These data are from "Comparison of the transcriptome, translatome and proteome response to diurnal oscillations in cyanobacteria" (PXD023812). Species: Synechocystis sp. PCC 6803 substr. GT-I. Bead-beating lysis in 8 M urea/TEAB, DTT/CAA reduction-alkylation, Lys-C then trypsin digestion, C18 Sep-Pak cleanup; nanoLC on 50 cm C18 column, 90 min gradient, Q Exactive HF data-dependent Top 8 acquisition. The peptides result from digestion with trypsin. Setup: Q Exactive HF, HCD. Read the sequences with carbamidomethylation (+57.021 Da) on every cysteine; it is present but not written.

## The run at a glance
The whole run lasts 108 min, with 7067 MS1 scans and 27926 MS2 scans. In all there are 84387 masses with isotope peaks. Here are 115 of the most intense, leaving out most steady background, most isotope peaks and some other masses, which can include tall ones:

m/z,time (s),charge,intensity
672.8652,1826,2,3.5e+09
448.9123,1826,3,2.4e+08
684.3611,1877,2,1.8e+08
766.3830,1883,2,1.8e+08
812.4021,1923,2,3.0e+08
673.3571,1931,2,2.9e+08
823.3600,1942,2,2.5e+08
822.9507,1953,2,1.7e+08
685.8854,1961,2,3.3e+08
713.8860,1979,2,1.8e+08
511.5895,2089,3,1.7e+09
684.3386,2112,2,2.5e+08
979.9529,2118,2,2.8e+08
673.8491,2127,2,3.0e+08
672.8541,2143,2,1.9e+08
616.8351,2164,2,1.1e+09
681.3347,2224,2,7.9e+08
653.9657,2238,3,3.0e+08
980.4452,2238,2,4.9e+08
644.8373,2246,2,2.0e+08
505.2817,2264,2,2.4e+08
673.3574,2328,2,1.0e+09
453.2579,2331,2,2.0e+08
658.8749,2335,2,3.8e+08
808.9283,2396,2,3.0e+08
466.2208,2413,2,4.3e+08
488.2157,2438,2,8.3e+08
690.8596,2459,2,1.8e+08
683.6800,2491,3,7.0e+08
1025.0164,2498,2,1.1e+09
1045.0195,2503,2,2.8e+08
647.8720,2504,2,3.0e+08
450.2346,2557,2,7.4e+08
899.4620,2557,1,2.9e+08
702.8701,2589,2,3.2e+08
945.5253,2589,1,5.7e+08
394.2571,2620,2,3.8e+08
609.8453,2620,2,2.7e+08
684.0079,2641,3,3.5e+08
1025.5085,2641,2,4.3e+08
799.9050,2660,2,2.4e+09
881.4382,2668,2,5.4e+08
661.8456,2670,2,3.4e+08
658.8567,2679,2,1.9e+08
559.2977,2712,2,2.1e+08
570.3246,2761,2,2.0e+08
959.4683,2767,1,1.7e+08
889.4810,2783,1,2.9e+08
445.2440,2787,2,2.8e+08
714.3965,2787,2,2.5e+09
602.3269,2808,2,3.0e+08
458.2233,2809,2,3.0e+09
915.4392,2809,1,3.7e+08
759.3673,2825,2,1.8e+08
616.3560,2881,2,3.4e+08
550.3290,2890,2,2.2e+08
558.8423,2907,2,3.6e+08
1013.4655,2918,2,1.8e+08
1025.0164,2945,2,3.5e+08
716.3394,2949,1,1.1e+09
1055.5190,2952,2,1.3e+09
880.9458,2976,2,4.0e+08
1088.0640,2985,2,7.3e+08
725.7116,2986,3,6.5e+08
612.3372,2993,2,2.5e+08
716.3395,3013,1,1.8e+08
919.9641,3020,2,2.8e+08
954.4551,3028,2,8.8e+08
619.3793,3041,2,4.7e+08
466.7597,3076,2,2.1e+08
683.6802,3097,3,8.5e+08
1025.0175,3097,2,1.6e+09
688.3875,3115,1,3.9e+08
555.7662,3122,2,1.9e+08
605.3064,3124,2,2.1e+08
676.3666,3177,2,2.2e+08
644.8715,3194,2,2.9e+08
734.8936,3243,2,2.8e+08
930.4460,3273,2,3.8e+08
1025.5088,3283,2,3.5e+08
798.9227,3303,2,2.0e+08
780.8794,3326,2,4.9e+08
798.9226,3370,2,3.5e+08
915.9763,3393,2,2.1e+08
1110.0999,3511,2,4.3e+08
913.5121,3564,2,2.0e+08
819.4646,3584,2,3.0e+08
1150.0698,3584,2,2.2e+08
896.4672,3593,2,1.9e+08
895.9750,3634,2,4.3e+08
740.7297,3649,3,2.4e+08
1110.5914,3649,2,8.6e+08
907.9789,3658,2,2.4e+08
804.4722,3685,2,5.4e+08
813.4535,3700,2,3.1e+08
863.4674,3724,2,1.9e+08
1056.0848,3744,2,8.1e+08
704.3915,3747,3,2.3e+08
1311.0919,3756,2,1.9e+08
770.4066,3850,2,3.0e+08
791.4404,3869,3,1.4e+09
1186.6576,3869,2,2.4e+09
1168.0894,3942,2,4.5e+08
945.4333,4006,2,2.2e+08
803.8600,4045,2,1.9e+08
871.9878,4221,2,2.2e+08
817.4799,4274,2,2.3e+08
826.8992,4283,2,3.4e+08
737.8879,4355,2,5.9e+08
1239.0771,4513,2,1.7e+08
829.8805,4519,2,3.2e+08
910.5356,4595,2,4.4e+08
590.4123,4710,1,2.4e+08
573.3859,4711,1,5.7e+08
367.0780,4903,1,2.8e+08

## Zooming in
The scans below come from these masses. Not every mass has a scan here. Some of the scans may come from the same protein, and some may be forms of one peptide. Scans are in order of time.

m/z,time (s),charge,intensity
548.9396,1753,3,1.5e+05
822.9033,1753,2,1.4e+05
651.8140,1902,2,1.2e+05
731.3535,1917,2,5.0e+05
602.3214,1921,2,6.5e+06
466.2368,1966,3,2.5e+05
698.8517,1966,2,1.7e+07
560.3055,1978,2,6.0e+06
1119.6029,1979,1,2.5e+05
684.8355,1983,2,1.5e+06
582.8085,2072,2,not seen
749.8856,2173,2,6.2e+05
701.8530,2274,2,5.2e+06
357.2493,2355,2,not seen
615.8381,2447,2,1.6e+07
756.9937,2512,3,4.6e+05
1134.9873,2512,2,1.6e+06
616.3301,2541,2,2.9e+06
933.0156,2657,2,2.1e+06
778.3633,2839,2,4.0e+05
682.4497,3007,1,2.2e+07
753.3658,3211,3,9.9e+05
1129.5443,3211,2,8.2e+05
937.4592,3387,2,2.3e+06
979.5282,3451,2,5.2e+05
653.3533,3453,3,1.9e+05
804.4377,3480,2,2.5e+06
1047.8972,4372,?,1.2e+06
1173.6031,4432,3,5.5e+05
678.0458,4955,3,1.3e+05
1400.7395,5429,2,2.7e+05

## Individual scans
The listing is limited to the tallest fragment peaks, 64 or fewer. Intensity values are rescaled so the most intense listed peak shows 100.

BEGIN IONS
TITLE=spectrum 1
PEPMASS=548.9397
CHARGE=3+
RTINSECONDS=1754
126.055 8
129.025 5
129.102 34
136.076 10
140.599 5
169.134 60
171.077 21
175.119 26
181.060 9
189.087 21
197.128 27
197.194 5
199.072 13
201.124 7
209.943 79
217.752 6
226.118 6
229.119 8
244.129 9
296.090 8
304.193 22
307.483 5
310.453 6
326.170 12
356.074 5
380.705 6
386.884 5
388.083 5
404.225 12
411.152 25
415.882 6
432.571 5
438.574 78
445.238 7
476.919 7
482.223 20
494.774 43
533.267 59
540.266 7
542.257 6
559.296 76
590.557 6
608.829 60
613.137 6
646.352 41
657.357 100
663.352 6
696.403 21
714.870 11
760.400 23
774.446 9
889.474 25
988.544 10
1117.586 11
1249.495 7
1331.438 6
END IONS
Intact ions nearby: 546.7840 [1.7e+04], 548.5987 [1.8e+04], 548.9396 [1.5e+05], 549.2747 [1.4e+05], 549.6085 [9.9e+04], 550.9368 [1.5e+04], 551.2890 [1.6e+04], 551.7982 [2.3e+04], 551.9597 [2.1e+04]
Fragment ions: {"169.13": "PV-28 internal", "175.12": "y1", "189.09": "a2", "197.13": "PV internal", "199.07": "b2-18", "201.12": "VE-28 internal", "229.12": "VE internal", "244.13": "DK internal", "326.17": "PVE internal", "404.23": "y3", "411.15": "b4-18", "438.57": "y11^3+", "445.24": "y7^2+", "476.92": "y12^3+", "494.77": "y8^2+", "533.27": "y4", "540.27": "PVEVD internal", "559.30": "y9^2+", "608.83": "y10^2+", "646.35": "y5", "657.36": "y11^2+", "714.87": "y12^2+", "774.45": "y6", "889.47": "y7", "988.54": "y8", "1117.59": "y9"}
Leading candidate: ESDPVEVDKIETQR (0.99)

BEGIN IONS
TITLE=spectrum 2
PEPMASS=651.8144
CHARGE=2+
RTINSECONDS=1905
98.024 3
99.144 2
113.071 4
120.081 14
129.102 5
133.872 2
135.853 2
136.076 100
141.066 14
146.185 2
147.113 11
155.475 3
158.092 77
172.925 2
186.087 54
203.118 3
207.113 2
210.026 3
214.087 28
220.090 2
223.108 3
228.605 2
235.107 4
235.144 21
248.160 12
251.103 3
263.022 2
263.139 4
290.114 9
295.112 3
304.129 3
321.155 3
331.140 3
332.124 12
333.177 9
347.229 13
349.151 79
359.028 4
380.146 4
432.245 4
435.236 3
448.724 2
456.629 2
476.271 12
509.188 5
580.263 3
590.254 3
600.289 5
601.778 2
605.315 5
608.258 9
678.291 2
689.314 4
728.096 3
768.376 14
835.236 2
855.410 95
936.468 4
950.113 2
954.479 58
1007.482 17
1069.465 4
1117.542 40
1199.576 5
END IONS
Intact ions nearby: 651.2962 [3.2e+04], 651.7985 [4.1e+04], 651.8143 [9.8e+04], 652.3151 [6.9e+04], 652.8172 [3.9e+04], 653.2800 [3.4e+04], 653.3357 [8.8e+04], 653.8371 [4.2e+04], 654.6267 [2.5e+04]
Fragment ions: {"129.10": "y1-18", "136.08": "immonium Y", "147.11": "y1", "158.09": "a2", "186.09": "b2", "207.11": "AY-28 internal", "223.11": "SY-28 internal", "235.11": "AY internal", "235.14": "YV-28 internal", "248.16": "y2", "251.10": "SY internal", "263.14": "YV internal", "321.16": "a3", "331.14": "b3-18", "332.12": "b3-17", "347.23": "y3", "349.15": "b3", "380.15": "SYE internal", "476.27": "y4", "509.19": "SYEE internal", "605.32": "y5", "768.38": "y6", "855.41": "y7", "936.47": "y8-18", "954.48": "y8", "1117.54": "y9"}
Leading candidate: NAYVSYEEVTK (0.99)

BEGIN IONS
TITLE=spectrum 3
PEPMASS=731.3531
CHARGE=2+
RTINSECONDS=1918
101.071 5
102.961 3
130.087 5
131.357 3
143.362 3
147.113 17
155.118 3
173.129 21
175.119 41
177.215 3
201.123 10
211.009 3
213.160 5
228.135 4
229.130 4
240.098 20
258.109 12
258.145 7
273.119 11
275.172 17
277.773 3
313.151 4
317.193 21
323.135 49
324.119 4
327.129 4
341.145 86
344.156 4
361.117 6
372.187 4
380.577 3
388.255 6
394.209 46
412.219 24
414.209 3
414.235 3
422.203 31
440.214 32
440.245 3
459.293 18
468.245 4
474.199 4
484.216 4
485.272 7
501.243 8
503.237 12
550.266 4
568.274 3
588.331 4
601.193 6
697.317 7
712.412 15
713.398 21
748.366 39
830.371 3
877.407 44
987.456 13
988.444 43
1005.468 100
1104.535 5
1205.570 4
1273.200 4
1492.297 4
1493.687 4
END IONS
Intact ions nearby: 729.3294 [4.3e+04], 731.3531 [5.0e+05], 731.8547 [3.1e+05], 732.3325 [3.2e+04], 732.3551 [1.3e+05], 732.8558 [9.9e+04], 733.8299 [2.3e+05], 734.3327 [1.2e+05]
Fragment ions: {"101.07": "a1", "130.09": "y1-17", "147.11": "y1", "173.13": "TV-28 internal", "201.12": "TV internal", "228.14": "VQ internal", "229.13": "a2", "240.10": "b2-17", "258.11": "QE internal", "258.15": "y2-17", "275.17": "y2", "341.15": "b3-17", "361.12": "CEA internal", "388.26": "y3", "440.21": "b4-17", "459.29": "y4", "474.20": "CEAL internal", "503.24": "y8^2+", "568.27": "b5-17", "588.33": "y5", "697.32": "b6-17", "748.37": "y6", "877.41": "y7", "987.46": "y8-18", "988.44": "y8-17", "1005.47": "y8", "1104.54": "y9"}
Leading candidate: QQTVQECEALQK (0.99)

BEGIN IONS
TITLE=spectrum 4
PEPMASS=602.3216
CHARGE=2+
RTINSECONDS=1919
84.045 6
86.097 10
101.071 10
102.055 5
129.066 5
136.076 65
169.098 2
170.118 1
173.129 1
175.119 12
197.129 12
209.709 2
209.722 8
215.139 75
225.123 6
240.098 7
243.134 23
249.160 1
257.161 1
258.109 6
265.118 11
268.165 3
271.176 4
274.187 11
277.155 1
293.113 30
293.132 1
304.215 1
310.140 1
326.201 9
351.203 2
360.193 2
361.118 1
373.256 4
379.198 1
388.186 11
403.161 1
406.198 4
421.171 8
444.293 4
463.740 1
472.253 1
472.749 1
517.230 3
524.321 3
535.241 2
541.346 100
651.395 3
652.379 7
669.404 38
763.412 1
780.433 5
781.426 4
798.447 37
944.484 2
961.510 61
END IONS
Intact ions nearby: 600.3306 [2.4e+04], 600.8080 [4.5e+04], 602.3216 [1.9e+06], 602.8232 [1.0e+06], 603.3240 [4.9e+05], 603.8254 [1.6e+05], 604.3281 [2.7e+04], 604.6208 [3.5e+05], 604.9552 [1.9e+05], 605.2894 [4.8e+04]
Fragment ions: {"84.05": "immonium E-18", "86.10": "immonium L/I", "101.07": "immonium Q", "102.06": "a1", "136.08": "immonium Y", "169.10": "PA internal", "175.12": "y1", "215.14": "a2", "225.12": "b2-18", "240.10": "EQ-18 internal", "243.13": "b2", "249.16": "IY-28 internal", "257.16": "y2-17", "258.11": "EQ internal", "265.12": "YE-28 internal", "268.17": "PAV internal", "271.18": "y5^2+", "274.19": "y2", "277.16": "IY internal", "293.11": "YE internal", "373.26": "y3", "388.19": "b3-18", "403.16": "YEQ-18 internal", "406.20": "b3", "421.17": "YEQ internal", "444.29": "y4", "472.25": "y8-18^2+", "472.75": "y8-17^2+", "517.23": "b4-18", "524.32": "y5-17", "535.24": "b4", "541.35": "y5", "652.38": "y6-17", "669.40": "y6", "780.43": "y7-18", "781.43": "y7-17", "798.45": "y7", "944.48": "y8-17", "961.51": "y8"}
Leading candidate: EIYEQPAVVR (0.99)

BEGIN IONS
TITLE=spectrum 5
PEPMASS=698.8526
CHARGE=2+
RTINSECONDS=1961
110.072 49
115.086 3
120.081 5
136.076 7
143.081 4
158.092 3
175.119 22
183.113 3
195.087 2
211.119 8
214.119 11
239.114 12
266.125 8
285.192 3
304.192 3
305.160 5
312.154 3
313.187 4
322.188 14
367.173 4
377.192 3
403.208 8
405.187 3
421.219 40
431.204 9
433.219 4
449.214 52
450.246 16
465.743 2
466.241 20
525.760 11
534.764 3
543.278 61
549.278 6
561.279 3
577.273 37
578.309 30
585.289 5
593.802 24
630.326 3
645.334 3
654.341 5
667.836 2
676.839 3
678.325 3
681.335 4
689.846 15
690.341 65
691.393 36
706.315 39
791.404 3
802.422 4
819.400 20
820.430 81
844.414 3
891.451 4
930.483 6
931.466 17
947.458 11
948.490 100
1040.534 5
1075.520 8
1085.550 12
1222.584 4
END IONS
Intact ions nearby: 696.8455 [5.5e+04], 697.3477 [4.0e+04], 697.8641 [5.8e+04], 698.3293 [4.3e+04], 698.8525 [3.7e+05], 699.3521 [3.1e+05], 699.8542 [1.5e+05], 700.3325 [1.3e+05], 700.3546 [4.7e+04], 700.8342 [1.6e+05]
Fragment ions: {"110.07": "immonium H", "120.08": "immonium F", "158.09": "y1-17", "175.12": "y1", "183.11": "a2", "211.12": "TH-28 internal", "239.11": "TH internal", "266.13": "HQ internal", "305.16": "y2-17", "312.15": "b3", "322.19": "y2", "367.17": "THQ internal", "421.22": "a4", "431.20": "b4-18", "433.22": "y3-17", "449.21": "b4", "450.25": "y3", "465.74": "y7-18^2+", "466.24": "VTHQ internal", "534.76": "y8-17^2+", "543.28": "y8^2+", "549.28": "a5", "561.28": "y4-17", "577.27": "b5", "578.31": "y4", "585.29": "y9-17^2+", "593.80": "y9^2+", "678.33": "a6", "689.85": "precursor-18^2+", "690.34": "precursor-17^2+", "691.39": "y5", "706.32": "b6", "791.40": "a7", "802.42": "y6-18", "819.40": "b7", "820.43": "y6", "930.48": "y7-18", "931.47": "y7-17", "947.46": "b8", "948.49": "y7", "1075.52": "b9", "1085.55": "y8", "1222.58": "b10"}
Leading candidate: [-17.0265]-QVTHQEIQQFR (0.99)

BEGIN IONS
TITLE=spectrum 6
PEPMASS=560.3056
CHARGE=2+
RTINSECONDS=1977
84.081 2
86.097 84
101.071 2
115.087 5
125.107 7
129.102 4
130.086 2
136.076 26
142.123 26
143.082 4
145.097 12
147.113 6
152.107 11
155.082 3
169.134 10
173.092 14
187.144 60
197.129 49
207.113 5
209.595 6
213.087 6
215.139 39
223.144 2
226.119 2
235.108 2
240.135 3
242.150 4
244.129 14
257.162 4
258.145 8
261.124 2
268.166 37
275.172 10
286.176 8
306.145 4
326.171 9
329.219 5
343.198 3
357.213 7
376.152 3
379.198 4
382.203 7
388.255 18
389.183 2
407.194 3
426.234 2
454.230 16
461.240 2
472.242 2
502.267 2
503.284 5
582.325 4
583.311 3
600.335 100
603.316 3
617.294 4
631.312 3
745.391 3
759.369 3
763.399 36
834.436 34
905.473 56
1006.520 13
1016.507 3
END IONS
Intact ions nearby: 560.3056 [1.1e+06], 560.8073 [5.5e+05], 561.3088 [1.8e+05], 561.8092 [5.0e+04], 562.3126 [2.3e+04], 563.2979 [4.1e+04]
Fragment ions: {"84.08": "immonium K-17", "86.10": "immonium L/I", "101.07": "immonium Q", "115.09": "AA-28 internal", "129.10": "y1-18", "130.09": "y1-17", "136.08": "immonium Y", "143.08": "AA internal", "145.10": "TA-28 internal", "147.11": "y1", "155.08": "TA-18 internal", "173.09": "TA internal", "187.14": "a2", "197.13": "b2-18", "207.11": "AY-28 internal", "213.09": "PD internal", "215.14": "b2", "226.12": "TAA-18 internal", "235.11": "AY internal", "242.15": "LQ internal", "244.13": "TAA internal", "257.16": "y2-18", "258.15": "y2-17", "261.12": "YP internal", "268.17": "b3-18", "275.17": "y2", "286.18": "b3", "306.15": "AAY internal", "326.17": "PDL internal", "329.22": "a4", "357.21": "b4", "376.15": "YPD internal", "382.20": "y6^2+", "388.26": "y3", "407.19": "TAAY internal", "454.23": "PDLQ internal", "502.27": "b5-18", "503.28": "y4", "582.33": "y5-18", "583.31": "y5-17", "600.34": "y5", "745.39": "y6-18", "763.40": "y6", "834.44": "y7", "905.47": "y8", "1006.52": "y9"}
Leading candidate: LTAAYPDLQK (0.99)

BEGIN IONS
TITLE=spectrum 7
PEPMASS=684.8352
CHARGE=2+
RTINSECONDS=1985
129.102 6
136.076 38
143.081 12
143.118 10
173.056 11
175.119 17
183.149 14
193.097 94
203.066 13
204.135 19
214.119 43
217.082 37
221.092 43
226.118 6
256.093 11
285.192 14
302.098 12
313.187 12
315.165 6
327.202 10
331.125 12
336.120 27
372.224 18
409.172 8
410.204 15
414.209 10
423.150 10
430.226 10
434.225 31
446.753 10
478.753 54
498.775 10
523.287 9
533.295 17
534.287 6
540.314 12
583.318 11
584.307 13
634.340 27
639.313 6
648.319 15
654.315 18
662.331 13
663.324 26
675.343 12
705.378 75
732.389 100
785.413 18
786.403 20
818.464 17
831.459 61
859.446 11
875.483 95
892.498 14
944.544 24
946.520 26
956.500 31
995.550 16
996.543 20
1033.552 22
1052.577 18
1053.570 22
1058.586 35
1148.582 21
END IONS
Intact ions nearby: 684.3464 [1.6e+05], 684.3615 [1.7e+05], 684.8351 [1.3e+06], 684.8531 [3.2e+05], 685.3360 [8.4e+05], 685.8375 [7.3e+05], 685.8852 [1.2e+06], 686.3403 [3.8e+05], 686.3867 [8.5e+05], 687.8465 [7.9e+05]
Fragment ions: {"129.10": "y1-18", "136.08": "immonium Y", "193.10": "a2", "204.14": "y2", "221.09": "b2", "313.19": "AGIA internal", "315.17": "y3-18", "331.13": "DSAG internal", "336.12": "b3", "423.15": "b4", "434.23": "y4", "533.30": "y5", "634.34": "y6", "705.38": "y7", "818.46": "y8", "875.48": "y9", "946.52": "y10", "1033.55": "y11", "1148.58": "y12"}
Leading candidate: GYDSAGIATVTEGK (0.99)

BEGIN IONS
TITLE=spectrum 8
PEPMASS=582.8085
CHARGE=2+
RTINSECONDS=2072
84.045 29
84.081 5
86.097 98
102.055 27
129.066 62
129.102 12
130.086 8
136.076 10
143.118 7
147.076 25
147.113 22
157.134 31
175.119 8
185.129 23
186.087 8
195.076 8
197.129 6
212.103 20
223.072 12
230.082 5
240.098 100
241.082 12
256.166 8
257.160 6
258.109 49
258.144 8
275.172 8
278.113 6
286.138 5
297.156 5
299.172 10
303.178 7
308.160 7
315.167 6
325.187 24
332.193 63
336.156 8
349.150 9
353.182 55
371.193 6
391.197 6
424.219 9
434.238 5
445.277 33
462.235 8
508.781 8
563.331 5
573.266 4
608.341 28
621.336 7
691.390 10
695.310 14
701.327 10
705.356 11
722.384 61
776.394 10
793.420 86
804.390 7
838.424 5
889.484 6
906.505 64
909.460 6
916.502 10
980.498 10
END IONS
Fragment ions: {"84.05": "immonium E-18", "84.08": "immonium K-17", "86.10": "immonium L/I", "102.06": "a1", "129.10": "y1-18", "130.09": "y1-17", "136.08": "immonium Y", "147.11": "y1", "157.13": "LA-28 internal", "185.13": "LA internal", "186.09": "AN internal", "240.10": "b2-18", "241.08": "b2-17", "257.16": "y2-18", "258.11": "b2", "258.14": "y2-17", "275.17": "y2", "278.11": "NY internal", "299.17": "LAN internal", "315.17": "y3-17", "332.19": "y3", "349.15": "ANY internal", "353.18": "b3-18", "371.19": "b3", "391.20": "NYL internal", "424.22": "b4-18", "445.28": "y4", "462.24": "LANY internal", "608.34": "y5", "701.33": "b6-18", "705.36": "y6-17", "722.38": "y6", "776.39": "y7-17", "793.42": "y7", "889.48": "y8-17", "906.51": "y8"}
Leading candidate: EQLANYLGQK isolated at M+1 (0.99)

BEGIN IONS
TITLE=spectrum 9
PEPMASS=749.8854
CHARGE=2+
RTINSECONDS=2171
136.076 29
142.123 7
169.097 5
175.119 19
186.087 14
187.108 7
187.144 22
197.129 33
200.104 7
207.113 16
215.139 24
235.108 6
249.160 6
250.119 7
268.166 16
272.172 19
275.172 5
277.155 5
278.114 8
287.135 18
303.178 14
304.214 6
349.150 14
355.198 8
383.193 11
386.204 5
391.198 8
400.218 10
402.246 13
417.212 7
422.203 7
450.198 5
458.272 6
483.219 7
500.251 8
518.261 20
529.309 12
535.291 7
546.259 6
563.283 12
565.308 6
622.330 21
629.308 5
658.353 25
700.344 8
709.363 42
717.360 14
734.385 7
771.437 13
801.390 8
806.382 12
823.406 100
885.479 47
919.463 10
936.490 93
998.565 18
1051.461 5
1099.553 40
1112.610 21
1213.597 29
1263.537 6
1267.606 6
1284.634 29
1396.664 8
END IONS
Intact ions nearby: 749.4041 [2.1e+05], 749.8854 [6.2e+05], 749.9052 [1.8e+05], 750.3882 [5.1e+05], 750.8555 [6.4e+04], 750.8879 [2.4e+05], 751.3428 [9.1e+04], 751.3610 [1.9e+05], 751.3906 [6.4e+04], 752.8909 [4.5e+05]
Fragment ions: {"136.08": "immonium Y", "175.12": "y1", "186.09": "AN internal", "187.14": "a2", "197.13": "b2-18", "215.14": "b2", "249.16": "YL-28 internal", "250.12": "NY-28 internal", "268.17": "b3-18", "277.16": "YL internal", "278.11": "NY internal", "287.14": "TAN internal", "303.18": "y2", "349.15": "ANY internal", "383.19": "b4-17", "391.20": "NYL internal", "400.22": "b4", "402.25": "y3", "450.20": "TANY internal", "535.29": "a5", "546.26": "b5-17", "563.28": "b5", "565.31": "y4", "622.33": "y5", "658.35": "b6-18", "709.36": "y6", "806.38": "y7-17", "823.41": "y7", "919.46": "y8-17", "936.49": "y8", "1099.55": "y9", "1213.60": "y10", "1267.61": "y11-17", "1284.63": "y11"}
Leading candidate: LTANYLNSGYVQR (0.99)

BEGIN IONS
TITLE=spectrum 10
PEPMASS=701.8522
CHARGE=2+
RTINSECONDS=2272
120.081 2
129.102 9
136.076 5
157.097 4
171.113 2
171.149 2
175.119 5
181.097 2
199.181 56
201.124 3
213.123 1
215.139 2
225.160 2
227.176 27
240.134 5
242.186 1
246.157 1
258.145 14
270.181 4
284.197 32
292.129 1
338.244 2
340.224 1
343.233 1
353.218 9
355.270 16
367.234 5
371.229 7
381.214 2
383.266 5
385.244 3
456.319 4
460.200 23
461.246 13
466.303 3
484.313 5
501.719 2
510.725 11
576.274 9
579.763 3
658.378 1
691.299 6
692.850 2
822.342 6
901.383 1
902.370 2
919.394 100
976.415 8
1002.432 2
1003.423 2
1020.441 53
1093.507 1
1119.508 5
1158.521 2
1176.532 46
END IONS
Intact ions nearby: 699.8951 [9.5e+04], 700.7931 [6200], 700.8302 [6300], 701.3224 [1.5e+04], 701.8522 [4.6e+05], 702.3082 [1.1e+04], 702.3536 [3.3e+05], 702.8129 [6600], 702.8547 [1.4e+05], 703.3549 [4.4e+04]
Fragment ions: {"129.10": "GV-28 internal", "157.10": "GV internal", "171.11": "IG internal", "175.12": "y1", "199.18": "a2", "201.12": "VT internal", "227.18": "b2", "240.13": "GVT-18 internal", "246.16": "y2", "258.15": "GVT internal", "270.18": "IGV internal", "284.20": "b3", "355.27": "a4", "371.23": "IGVT internal", "383.27": "b4", "456.32": "a5", "460.20": "y8^2+", "461.25": "y4", "466.30": "b5-18", "484.31": "b5", "501.72": "y9-18^2+", "510.73": "y9^2+", "576.27": "y5", "579.76": "y11-18^2+", "691.30": "y6", "692.85": "precursor-18^2+", "822.34": "y7", "901.38": "y8-18", "902.37": "y8-17", "919.39": "y8", "1002.43": "y9-18", "1003.42": "y9-17", "1020.44": "y9", "1119.51": "y10", "1158.52": "y11-18", "1176.53": "y11"}
Leading candidate: LIGVTPMDDSQAR (0.99)

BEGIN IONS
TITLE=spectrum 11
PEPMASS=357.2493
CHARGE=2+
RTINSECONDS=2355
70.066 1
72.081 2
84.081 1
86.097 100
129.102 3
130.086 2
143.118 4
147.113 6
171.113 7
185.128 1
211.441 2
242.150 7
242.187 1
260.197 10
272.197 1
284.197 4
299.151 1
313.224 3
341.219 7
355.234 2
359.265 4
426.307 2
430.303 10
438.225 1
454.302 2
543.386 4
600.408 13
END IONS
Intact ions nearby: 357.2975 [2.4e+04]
Fragment ions: {"72.08": "immonium V", "84.08": "immonium K-17", "86.10": "immonium L/I", "129.10": "y1-18", "130.09": "y1-17", "143.12": "a2", "147.11": "y1", "171.11": "b2", "185.13": "IA internal", "242.15": "GIA internal", "242.19": "y2-18", "260.20": "y2", "272.20": "y5^2+", "284.20": "b3", "341.22": "GIAV internal", "355.23": "b4", "359.27": "y3", "426.31": "a5", "430.30": "y4", "454.30": "b5", "543.39": "y5", "600.41": "y6"}
Leading candidate: LGIAVLK (0.99)

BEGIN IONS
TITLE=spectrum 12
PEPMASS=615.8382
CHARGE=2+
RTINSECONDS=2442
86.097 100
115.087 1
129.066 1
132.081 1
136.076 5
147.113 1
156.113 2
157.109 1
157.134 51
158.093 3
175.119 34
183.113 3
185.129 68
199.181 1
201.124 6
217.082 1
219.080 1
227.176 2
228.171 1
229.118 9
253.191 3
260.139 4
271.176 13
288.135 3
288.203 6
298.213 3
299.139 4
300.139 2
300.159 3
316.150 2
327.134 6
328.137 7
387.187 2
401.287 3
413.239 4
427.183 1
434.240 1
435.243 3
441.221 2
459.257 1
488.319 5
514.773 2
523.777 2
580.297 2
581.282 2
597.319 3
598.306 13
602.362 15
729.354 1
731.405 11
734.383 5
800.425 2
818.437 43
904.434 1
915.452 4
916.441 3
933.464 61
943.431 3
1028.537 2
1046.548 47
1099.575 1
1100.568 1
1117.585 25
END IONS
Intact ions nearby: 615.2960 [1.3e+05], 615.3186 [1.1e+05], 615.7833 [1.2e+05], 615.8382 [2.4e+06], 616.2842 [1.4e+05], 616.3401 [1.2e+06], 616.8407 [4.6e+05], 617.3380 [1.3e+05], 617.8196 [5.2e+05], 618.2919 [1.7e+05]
Fragment ions: {"86.10": "immonium L/I", "157.11": "y1-18", "157.13": "a2", "158.09": "y1-17", "175.12": "y1", "183.11": "SL-18 internal", "185.13": "b2", "199.18": "LI-28 internal", "201.12": "SL internal", "217.08": "SE internal", "227.18": "LI internal", "229.12": "LD internal", "271.18": "y2-17", "288.20": "y2", "298.21": "b3", "316.15": "LDS internal", "387.19": "ALDS internal", "401.29": "y3", "413.24": "b4", "488.32": "y4", "514.77": "y9-18^2+", "523.78": "y9^2+", "602.36": "y5", "731.41": "y6", "800.43": "y7-18", "818.44": "y7", "915.45": "y8-18", "916.44": "y8-17", "933.46": "y8", "1028.54": "y9-18", "1046.55": "y9", "1099.58": "y10-18", "1100.57": "y10-17", "1117.59": "y10"}
Leading candidate: IALDSENSLIR (0.99)

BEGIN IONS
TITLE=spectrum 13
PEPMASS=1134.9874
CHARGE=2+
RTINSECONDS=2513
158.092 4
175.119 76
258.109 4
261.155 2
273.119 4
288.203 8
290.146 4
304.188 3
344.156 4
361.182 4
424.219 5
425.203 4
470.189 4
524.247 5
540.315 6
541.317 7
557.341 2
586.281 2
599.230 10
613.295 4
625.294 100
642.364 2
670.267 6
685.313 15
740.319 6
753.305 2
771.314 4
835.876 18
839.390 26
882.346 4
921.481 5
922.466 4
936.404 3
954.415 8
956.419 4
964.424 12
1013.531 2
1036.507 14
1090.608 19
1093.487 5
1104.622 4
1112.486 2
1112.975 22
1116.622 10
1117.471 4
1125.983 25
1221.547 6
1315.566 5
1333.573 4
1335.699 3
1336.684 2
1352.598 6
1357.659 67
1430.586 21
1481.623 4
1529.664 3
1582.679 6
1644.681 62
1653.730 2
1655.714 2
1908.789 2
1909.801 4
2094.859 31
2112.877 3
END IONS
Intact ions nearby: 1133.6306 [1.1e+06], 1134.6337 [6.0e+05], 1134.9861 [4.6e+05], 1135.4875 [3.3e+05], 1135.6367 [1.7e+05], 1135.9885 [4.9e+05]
Fragment ions: {"158.09": "y1-17", "175.12": "y1", "258.11": "EQ internal", "273.12": "y2-17", "290.15": "y2", "344.16": "y3-17", "361.18": "y3", "470.19": "b4", "524.25": "y4", "599.23": "b5", "625.29": "y5", "670.27": "b6", "685.31": "y11^2+", "740.32": "y6", "753.31": "b7-18", "771.31": "b7", "835.88": "y14^2+", "839.39": "y7", "882.35": "b8-18", "936.40": "y8-18", "954.42": "y8", "964.42": "y16^2+", "1093.49": "y9-17", "1125.98": "precursor-18^2+", "1221.55": "y10-17", "1315.57": "b11", "1352.60": "y11-17", "1430.59": "b12", "1481.62": "y12-17", "1529.66": "b13", "1582.68": "y13-17", "1644.68": "b14", "1653.73": "y14-17", "1908.79": "b16", "1909.80": "b16 iso1", "2094.86": "b18"}
Leading candidate: [-17.0265]-QTEQEATEMQRDVDTYADR (0.99)

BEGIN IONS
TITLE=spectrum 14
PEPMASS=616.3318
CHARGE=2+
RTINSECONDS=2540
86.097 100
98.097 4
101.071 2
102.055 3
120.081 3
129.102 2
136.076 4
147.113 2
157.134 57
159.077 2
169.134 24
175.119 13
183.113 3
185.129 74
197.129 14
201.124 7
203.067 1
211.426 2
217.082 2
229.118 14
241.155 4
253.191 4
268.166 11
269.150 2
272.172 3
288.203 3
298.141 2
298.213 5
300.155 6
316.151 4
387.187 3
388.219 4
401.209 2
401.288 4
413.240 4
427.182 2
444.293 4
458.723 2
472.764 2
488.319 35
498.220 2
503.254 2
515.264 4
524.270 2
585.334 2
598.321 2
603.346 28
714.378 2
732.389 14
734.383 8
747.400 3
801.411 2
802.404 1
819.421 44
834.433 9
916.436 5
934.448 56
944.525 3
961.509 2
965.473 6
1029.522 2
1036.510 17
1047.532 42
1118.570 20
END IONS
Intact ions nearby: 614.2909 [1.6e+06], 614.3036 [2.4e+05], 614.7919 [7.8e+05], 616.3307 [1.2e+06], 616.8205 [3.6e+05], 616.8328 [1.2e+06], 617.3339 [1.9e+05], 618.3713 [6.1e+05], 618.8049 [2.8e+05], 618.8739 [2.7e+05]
Against scan 12, the neutral mass is about 0.99 Da heavier. Recurring here: that scan's b2, b3, b4, y1, y2, y3 and y4. Shifted by that mass: that scan's y5 to 603.35, y6 to 732.39, y7 to 819.42, y8 to 934.45, y9 to 1047.53.
Fragment ions: {"86.10": "immonium L/I", "102.06": "immonium E", "157.13": "a2", "175.12": "y1", "183.11": "SL-18 internal", "185.13": "b2", "201.12": "SL internal", "203.07": "DS internal", "217.08": "SE internal", "229.12": "LD internal", "288.20": "y2", "298.14": "LDS-18 internal", "298.21": "b3", "300.16": "ALD internal", "316.15": "LDS internal", "387.19": "ALDS internal", "401.21": "y7-18^2+", "401.29": "y3", "413.24": "b4", "458.72": "y8-18^2+", "488.32": "y4", "515.26": "y9-18^2+", "524.27": "y9^2+", "585.33": "y5-18", "603.35": "y5", "714.38": "y6-18", "732.39": "y6", "801.41": "y7-18", "819.42": "y7", "916.44": "y8-18", "934.45": "y8", "1029.52": "y9-18", "1047.53": "y9", "1118.57": "y10"}
Leading candidate: IALDSEN[+0.9840]SLIR (0.99)

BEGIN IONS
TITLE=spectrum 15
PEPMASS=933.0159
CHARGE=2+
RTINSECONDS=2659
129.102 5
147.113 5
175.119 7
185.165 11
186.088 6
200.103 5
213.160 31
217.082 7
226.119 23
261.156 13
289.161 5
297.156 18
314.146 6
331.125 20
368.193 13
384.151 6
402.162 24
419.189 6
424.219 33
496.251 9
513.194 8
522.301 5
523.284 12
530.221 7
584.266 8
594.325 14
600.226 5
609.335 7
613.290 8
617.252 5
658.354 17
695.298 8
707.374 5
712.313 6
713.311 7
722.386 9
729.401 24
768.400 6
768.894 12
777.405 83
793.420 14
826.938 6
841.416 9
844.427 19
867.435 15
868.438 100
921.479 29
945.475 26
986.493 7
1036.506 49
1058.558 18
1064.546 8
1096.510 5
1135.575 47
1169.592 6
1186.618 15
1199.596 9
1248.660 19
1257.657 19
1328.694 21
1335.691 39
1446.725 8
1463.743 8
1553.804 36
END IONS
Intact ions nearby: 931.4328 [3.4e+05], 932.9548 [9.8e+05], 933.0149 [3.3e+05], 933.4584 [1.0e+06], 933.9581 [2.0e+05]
Fragment ions: {"175.12": "y1", "185.17": "a2", "213.16": "b2", "289.16": "y2", "297.16": "PQA internal", "368.19": "PQAA internal", "496.25": "PQAAQ internal", "609.34": "PQAAQL internal", "729.40": "y6", "768.40": "y14-18^2+", "768.89": "y14-17^2+", "777.41": "y14^2+", "826.94": "y15^2+", "844.43": "y7", "945.48": "y8", "1058.56": "y9", "1169.59": "y10-17", "1186.62": "y10", "1257.66": "y11", "1328.69": "y12", "1553.80": "y14"}
Leading candidate: VLVPQAAQLTN[+0.9840]AQQLNR (0.99)

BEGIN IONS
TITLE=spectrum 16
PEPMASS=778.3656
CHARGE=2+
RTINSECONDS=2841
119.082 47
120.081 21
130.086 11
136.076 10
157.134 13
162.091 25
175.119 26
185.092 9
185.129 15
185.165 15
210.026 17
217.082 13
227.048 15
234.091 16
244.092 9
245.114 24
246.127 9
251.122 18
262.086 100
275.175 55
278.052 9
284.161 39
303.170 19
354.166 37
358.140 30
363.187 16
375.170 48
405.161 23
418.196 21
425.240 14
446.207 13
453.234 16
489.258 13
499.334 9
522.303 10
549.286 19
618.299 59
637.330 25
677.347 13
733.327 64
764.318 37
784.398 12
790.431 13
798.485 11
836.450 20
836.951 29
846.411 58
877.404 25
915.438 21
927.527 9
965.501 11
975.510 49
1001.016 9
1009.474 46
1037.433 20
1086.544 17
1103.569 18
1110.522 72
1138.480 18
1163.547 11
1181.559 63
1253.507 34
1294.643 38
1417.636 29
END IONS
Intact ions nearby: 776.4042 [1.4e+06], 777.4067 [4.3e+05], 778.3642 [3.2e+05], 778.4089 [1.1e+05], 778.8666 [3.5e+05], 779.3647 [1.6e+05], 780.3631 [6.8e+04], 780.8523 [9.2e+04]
Fragment ions: {"136.08": "immonium Y", "175.12": "y1", "234.09": "a2", "262.09": "b2", "375.17": "b3", "446.21": "b4", "489.26": "y3", "618.30": "y4", "733.33": "y5", "846.41": "y6", "1009.47": "y7", "1110.52": "y8", "1163.55": "y9-18", "1181.56": "y9", "1294.64": "y10"}
Leading candidate: TCLATYLN[+0.9840]EQWR (0.99)

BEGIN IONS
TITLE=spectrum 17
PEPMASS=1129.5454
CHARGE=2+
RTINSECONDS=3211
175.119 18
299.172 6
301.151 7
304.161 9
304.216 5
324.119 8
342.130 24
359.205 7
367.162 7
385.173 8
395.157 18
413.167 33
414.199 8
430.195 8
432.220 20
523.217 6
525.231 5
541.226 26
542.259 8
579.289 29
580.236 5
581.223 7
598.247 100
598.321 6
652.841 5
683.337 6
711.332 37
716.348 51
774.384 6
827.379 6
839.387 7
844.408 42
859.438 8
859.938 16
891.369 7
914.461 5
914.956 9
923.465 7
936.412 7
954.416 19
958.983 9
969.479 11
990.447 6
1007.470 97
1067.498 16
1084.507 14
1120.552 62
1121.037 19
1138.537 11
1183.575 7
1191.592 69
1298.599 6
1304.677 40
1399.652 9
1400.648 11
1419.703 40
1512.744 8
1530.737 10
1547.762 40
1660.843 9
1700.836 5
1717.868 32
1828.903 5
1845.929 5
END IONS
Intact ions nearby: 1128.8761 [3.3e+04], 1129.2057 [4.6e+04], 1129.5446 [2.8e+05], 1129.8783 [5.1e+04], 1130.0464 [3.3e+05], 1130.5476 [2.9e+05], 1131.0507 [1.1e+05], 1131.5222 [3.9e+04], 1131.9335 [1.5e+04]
Fragment ions: {"175.12": "y1", "299.17": "QGL internal", "301.15": "TAQ internal", "304.16": "y2", "324.12": "b3-18", "342.13": "b3", "385.17": "a4", "395.16": "b4-18", "413.17": "b4", "414.20": "GLQD internal", "430.20": "ETAQ internal", "432.22": "y3", "523.22": "b5-18", "541.23": "b5", "579.29": "y4", "580.24": "b6-18", "581.22": "b6-17", "598.25": "b6", "652.84": "y10^2+", "683.34": "a7", "711.33": "b7", "716.35": "y5", "774.38": "y12^2+", "827.38": "y6-17", "839.39": "b8", "844.41": "y6", "859.44": "y14^2+", "859.94": "y14^2+ iso1", "914.46": "y15-18^2+", "914.96": "y15-17^2+", "923.47": "y15^2+", "936.41": "b9-18", "954.42": "b9", "958.98": "y16^2+", "990.45": "y7-17", "1007.47": "y7", "1067.50": "b10", "1120.55": "y8", "1121.04": "precursor-17^2+", "1138.54": "b11", "1191.59": "y9", "1304.68": "y10", "1419.70": "y11", "1530.74": "y12-17", "1547.76": "y12", "1660.84": "y13", "1700.84": "y14-17", "1717.87": "y14", "1828.90": "y15-17", "1845.93": "y15"}
Leading candidate: [-17.0265]-QETAQGLQDLAIYQHFQER (0.99)

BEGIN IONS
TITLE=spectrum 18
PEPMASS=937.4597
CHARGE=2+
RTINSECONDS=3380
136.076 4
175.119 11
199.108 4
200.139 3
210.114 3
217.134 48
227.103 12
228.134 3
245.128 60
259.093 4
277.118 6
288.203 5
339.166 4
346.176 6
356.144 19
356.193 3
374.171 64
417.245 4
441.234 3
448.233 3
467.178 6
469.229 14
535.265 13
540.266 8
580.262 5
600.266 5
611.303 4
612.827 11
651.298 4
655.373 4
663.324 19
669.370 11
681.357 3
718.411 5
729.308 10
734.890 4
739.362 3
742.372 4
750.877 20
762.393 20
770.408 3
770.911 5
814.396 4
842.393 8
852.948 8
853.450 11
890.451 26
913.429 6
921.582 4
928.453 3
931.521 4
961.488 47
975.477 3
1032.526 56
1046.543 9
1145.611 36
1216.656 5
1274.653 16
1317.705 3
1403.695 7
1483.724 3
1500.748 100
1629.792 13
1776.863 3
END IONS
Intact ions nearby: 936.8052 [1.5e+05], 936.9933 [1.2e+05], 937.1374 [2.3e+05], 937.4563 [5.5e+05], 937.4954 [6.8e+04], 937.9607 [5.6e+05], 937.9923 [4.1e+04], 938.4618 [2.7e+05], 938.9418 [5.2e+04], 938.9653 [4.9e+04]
Fragment ions: no assignments
Leading candidate: unknown

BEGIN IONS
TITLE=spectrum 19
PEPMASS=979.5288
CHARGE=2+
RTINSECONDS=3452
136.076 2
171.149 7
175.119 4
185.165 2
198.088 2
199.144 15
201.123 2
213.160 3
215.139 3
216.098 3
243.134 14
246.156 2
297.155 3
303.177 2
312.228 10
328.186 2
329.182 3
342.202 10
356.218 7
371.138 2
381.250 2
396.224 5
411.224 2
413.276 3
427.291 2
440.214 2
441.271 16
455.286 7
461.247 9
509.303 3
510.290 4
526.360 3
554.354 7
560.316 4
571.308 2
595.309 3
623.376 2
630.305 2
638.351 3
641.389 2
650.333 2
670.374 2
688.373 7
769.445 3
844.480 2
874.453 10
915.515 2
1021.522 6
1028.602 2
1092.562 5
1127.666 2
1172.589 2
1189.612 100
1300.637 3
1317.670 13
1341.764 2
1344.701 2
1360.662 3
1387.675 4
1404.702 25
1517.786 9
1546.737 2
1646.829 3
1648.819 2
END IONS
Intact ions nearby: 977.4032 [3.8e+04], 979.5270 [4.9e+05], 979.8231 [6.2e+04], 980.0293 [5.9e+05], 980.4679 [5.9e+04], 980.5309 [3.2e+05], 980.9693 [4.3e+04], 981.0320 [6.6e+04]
Fragment ions: {"171.15": "a2", "175.12": "y1", "185.17": "VL-28 internal", "198.09": "SQ-18 internal", "199.14": "b2", "201.12": "LS internal", "213.16": "VL internal", "215.14": "LE-28 internal", "216.10": "SQ internal", "243.13": "LE internal", "246.16": "y2", "297.16": "QPA internal", "312.23": "b3", "329.18": "LSQ internal", "342.20": "VLE internal", "356.22": "LEL internal", "413.28": "a4", "441.27": "b4", "455.29": "VLEL internal", "461.25": "y4", "526.36": "a5", "554.35": "b5", "560.32": "y5", "595.31": "y10^2+", "623.38": "b6-18", "630.31": "PAFWQ internal", "641.39": "b6", "650.33": "y11-18^2+", "688.37": "y6", "769.45": "b7", "874.45": "y7", "1021.52": "y8", "1092.56": "y9", "1172.59": "y10-17", "1189.61": "y10", "1300.64": "y11-17", "1317.67": "y11", "1387.68": "y12-17", "1404.70": "y12", "1517.79": "y13", "1646.83": "y14"}
Leading candidate: VVLELSQPAFWQVSQAR (0.99)

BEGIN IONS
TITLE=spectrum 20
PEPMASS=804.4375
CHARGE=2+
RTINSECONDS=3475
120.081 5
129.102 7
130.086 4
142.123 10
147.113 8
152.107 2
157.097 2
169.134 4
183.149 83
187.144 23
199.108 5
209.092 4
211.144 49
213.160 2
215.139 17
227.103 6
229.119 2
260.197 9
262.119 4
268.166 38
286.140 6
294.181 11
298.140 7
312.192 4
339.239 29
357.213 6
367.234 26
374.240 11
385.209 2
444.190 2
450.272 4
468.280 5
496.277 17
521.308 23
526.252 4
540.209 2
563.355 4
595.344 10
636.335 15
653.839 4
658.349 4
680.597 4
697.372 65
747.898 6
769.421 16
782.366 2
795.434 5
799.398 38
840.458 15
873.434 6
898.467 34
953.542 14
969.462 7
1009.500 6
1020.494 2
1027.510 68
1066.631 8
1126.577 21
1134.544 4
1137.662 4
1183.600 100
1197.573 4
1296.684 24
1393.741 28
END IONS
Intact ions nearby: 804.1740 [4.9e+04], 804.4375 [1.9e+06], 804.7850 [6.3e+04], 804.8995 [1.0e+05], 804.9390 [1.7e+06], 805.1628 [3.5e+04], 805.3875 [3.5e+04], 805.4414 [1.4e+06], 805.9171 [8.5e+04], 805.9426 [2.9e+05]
Fragment ions: {"120.08": "immonium F", "129.10": "y1-18", "130.09": "y1-17", "147.11": "y1", "183.15": "PL-28 internal", "187.14": "a2", "199.11": "TP internal", "211.14": "PL internal", "215.14": "b2", "229.12": "VE internal", "260.20": "y2", "262.12": "FN internal", "268.17": "PLG internal", "294.18": "b3-18", "312.19": "b3", "357.21": "y3-17", "367.23": "PLGV internal", "374.24": "y3", "385.21": "GVEV internal", "496.28": "PLGVE internal", "521.31": "y4", "540.21": "YDFN internal", "563.36": "b6-18", "595.34": "PLGVEV internal", "636.34": "y5", "697.37": "y12^2+", "747.90": "y13^2+", "782.37": "y6-17", "795.43": "precursor-18^2+", "799.40": "y6", "898.47": "y7", "1009.50": "y8-18", "1027.51": "y8", "1126.58": "y9", "1183.60": "y10", "1296.68": "y11", "1393.74": "y12"}
Leading candidate: LTPLGVEVYDFNLK (0.99)
Probably mixed in: VGEWALLAPESIAPR (2+, m/z 804.94): b2 157.10, b3 286.14, b7 769.42, b8 840.46, y9 953.54, y10 1066.63, y11 1137.66

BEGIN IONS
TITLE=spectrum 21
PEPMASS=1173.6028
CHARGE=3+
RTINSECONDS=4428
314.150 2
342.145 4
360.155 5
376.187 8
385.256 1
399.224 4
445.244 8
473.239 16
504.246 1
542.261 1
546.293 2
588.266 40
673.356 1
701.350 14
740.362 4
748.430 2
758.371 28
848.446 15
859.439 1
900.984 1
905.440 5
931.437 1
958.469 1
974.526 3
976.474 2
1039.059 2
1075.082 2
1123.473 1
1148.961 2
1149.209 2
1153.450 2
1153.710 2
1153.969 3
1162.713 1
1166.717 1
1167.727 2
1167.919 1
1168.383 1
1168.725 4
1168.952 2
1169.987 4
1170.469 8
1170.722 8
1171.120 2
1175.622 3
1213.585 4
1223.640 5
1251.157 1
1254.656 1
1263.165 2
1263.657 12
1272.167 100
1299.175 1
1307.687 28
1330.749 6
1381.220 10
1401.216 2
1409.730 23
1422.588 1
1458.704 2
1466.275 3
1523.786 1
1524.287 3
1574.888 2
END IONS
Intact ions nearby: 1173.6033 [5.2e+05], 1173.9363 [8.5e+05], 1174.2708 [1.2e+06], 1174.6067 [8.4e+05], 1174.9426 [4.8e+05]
Fragment ions: {"342.15": "b3-18", "360.16": "b3", "376.19": "FLD internal", "385.26": "y3", "399.22": "LDLG internal", "445.24": "a4", "473.24": "b4", "588.27": "b5", "673.36": "a6", "701.35": "b6", "740.36": "b7-18", "748.43": "y6", "758.37": "b7", "900.98": "y15^2+", "905.44": "b8", "958.47": "b9-18", "974.53": "y8", "976.47": "b9", "1039.06": "y17^2+", "1167.92": "precursor-17^3+", "1223.64": "y21^2+", "1263.17": "y22-18^2+", "1263.66": "y22-17^2+", "1272.17": "y22^2+", "1299.18": "y23-17^2+", "1307.69": "y23^2+", "1330.75": "y11", "1381.22": "y24^2+", "1401.22": "y25-17^2+", "1409.73": "y25^2+", "1466.28": "y26^2+", "1523.79": "y27^2+", "1524.29": "y27^2+ iso1"}
Leading candidate: [-17.0265]-QTFLDLGFAPPSNAYLNQIDLSRPEVTYPLR (0.90)

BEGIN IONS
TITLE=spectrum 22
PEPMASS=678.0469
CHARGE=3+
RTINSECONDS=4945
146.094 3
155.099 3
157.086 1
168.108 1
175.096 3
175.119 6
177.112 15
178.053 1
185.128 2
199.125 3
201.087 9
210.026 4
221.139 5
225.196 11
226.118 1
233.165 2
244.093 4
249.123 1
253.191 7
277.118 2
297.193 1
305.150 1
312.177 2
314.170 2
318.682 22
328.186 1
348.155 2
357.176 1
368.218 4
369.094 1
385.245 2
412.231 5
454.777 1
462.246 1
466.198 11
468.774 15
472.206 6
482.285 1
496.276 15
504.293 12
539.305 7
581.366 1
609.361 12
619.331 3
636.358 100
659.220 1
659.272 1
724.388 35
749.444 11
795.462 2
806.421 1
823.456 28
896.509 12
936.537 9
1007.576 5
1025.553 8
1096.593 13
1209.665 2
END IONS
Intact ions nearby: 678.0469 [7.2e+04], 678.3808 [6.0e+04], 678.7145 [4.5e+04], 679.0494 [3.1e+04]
Fragment ions: {"175.12": "y1", "185.13": "IA internal", "201.09": "AE internal", "225.20": "a2", "226.12": "PGA internal", "244.09": "DQ internal", "249.12": "EF-28 internal", "253.19": "b2", "277.12": "EF internal", "312.18": "y2", "314.17": "IAE internal", "318.68": "y6^2+", "328.19": "IDV internal", "348.16": "AEF internal", "357.18": "LDQ internal", "368.22": "b3", "462.25": "PGAVH internal", "472.21": "DQID internal", "482.29": "y4", "496.28": "b4", "539.31": "y5", "581.37": "a5", "609.36": "b5", "619.33": "y6-17", "636.36": "y6", "724.39": "b6", "749.44": "y7", "795.46": "a7", "823.46": "b7", "896.51": "y8", "936.54": "b8", "1007.58": "b9", "1025.55": "y9", "1096.59": "y10", "1209.67": "y11"}
Leading candidate: [+26.0157]-ILDQIDVIAEFIPGAVHR (0.90)

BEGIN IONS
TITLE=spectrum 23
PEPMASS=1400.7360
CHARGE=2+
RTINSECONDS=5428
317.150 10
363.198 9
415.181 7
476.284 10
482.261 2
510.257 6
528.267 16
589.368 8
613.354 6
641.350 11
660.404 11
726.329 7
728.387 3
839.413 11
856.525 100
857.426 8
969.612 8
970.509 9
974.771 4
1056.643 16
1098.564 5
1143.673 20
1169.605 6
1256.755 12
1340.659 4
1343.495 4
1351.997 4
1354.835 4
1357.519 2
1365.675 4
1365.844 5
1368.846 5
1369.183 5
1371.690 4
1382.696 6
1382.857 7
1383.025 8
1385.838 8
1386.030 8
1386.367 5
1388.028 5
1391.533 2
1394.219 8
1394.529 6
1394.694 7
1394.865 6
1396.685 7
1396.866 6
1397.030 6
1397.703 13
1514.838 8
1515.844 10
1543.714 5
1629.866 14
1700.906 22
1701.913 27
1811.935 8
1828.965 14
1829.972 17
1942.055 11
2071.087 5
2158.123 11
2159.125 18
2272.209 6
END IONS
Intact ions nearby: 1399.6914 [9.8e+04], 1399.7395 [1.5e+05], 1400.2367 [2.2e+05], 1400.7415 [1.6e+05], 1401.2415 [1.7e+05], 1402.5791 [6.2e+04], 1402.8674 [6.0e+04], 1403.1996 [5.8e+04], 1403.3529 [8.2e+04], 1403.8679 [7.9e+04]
Fragment ions: no assignments
Leading candidate: no confident match

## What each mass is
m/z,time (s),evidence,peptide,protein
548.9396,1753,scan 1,ESDPVEVDKIETQR,Slr1243 protein (P73770)
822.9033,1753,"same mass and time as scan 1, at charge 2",ESDPVEVDKIETQR,Slr1243 protein (P73770)
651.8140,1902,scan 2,NAYVSYEEVTK,Slr1243 protein (P73770)
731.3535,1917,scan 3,QQTVQECEALQK,Slr0848 protein (Q55436)
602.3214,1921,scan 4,EIYEQPAVVR,glmS
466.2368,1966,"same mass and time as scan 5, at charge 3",[-17.0265]-QVTHQEIQQFR,Slr0848 protein (Q55436)
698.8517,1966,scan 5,[-17.0265]-QVTHQEIQQFR,Slr0848 protein (Q55436)
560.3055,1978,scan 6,LTAAYPDLQK,Sll1663 protein (P72807)
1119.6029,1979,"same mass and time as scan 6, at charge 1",LTAAYPDLQK,Sll1663 protein (P72807)
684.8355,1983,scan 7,GYDSAGIATVTEGK,glmS
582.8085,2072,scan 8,EQLANYLGQK isolated at M+1,slr0076
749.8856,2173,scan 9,LTANYLNSGYVQR,Slr0280 protein (P74396)
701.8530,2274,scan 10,LIGVTPMDDSQAR,glmS
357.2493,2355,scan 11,LGIAVLK,Slr1610 protein (P72888)
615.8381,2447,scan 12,IALDSENSLIR,Sll1663 protein (P72807)
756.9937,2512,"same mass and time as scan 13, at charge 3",[-17.0265]-QTEQEATEMQRDVDTYADR,Slr0848 protein (Q55436)
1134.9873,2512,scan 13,[-17.0265]-QTEQEATEMQRDVDTYADR,Slr0848 protein (Q55436)
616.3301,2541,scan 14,IALDSEN[+0.9840]SLIR,Sll1663 protein (P72807)
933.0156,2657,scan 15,VLVPQAAQLTN[+0.9840]AQQLNR,slr0076
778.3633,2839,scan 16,TCLATYLN[+0.9840]EQWR,glmS
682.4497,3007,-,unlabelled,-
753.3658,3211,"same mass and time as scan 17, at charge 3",[-17.0265]-QETAQGLQDLAIYQHFQER,Slr1610 protein (P72888)
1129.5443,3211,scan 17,[-17.0265]-QETAQGLQDLAIYQHFQER,Slr1610 protein (P72888)
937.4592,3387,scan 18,unlabelled,-
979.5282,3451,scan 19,VVLELSQPAFWQVSQAR,Slr0280 protein (P74396)
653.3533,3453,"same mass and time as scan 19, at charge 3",VVLELSQPAFWQVSQAR,Slr0280 protein (P74396)
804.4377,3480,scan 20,LTPLGVEVYDFNLK,glmS
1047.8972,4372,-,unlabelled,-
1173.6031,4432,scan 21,[-17.0265]-QTFLDLGFAPPSNAYLNQIDLSRPEVTYPLR,Slr1610 protein (P72888)
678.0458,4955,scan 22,[+26.0157]-ILDQIDVIAEFIPGAVHR,Slr0848 protein (Q55436)
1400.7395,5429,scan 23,unlabelled,-

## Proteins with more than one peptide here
- Scans 1 and 2: 2 peptides of Slr1243 protein (slr1243, P73770). These scans cover residues 634-644 and 668-681 of its 1064 residues.
- Scans 3, 5, 13 and 22: 4 peptides of Slr0848 protein (slr0848, Q55436). These scans cover residues 57-74 and 170-211 of its 277 residues.
- Scans 4, 7, 10, 16 and 20: 5 peptides of Glutamine--fructose-6-phosphate aminotransferase [isomerizing] (glmS, P72720). These scans cover residues 28-41, 222-235, 263-284 and 566-578 of its 631 residues.
- Scans 6, 12 and 14: 2 peptides of Sll1663 protein (sll1663, P72807). These scans cover residues 98-107 and 139-149 of its 220 residues.
- Scans 8 and 15: 2 peptides of Iron-sulfur cluster assembly SufBD family protein slr0076 (slr0076, Q55792). These scans cover residues 138-147 and 351-367 of its 453 residues.
- Scans 9 and 19: 2 peptides of Slr0280 protein (slr0280, P74396). These scans cover residues 167-183 and 398-410 of its 610 residues.
- Scans 11, 17 and 21: 3 peptides of Slr1610 protein (slr1610, P72888). These scans cover residues 39-69, 165-171 and 299-317 of its 433 residues.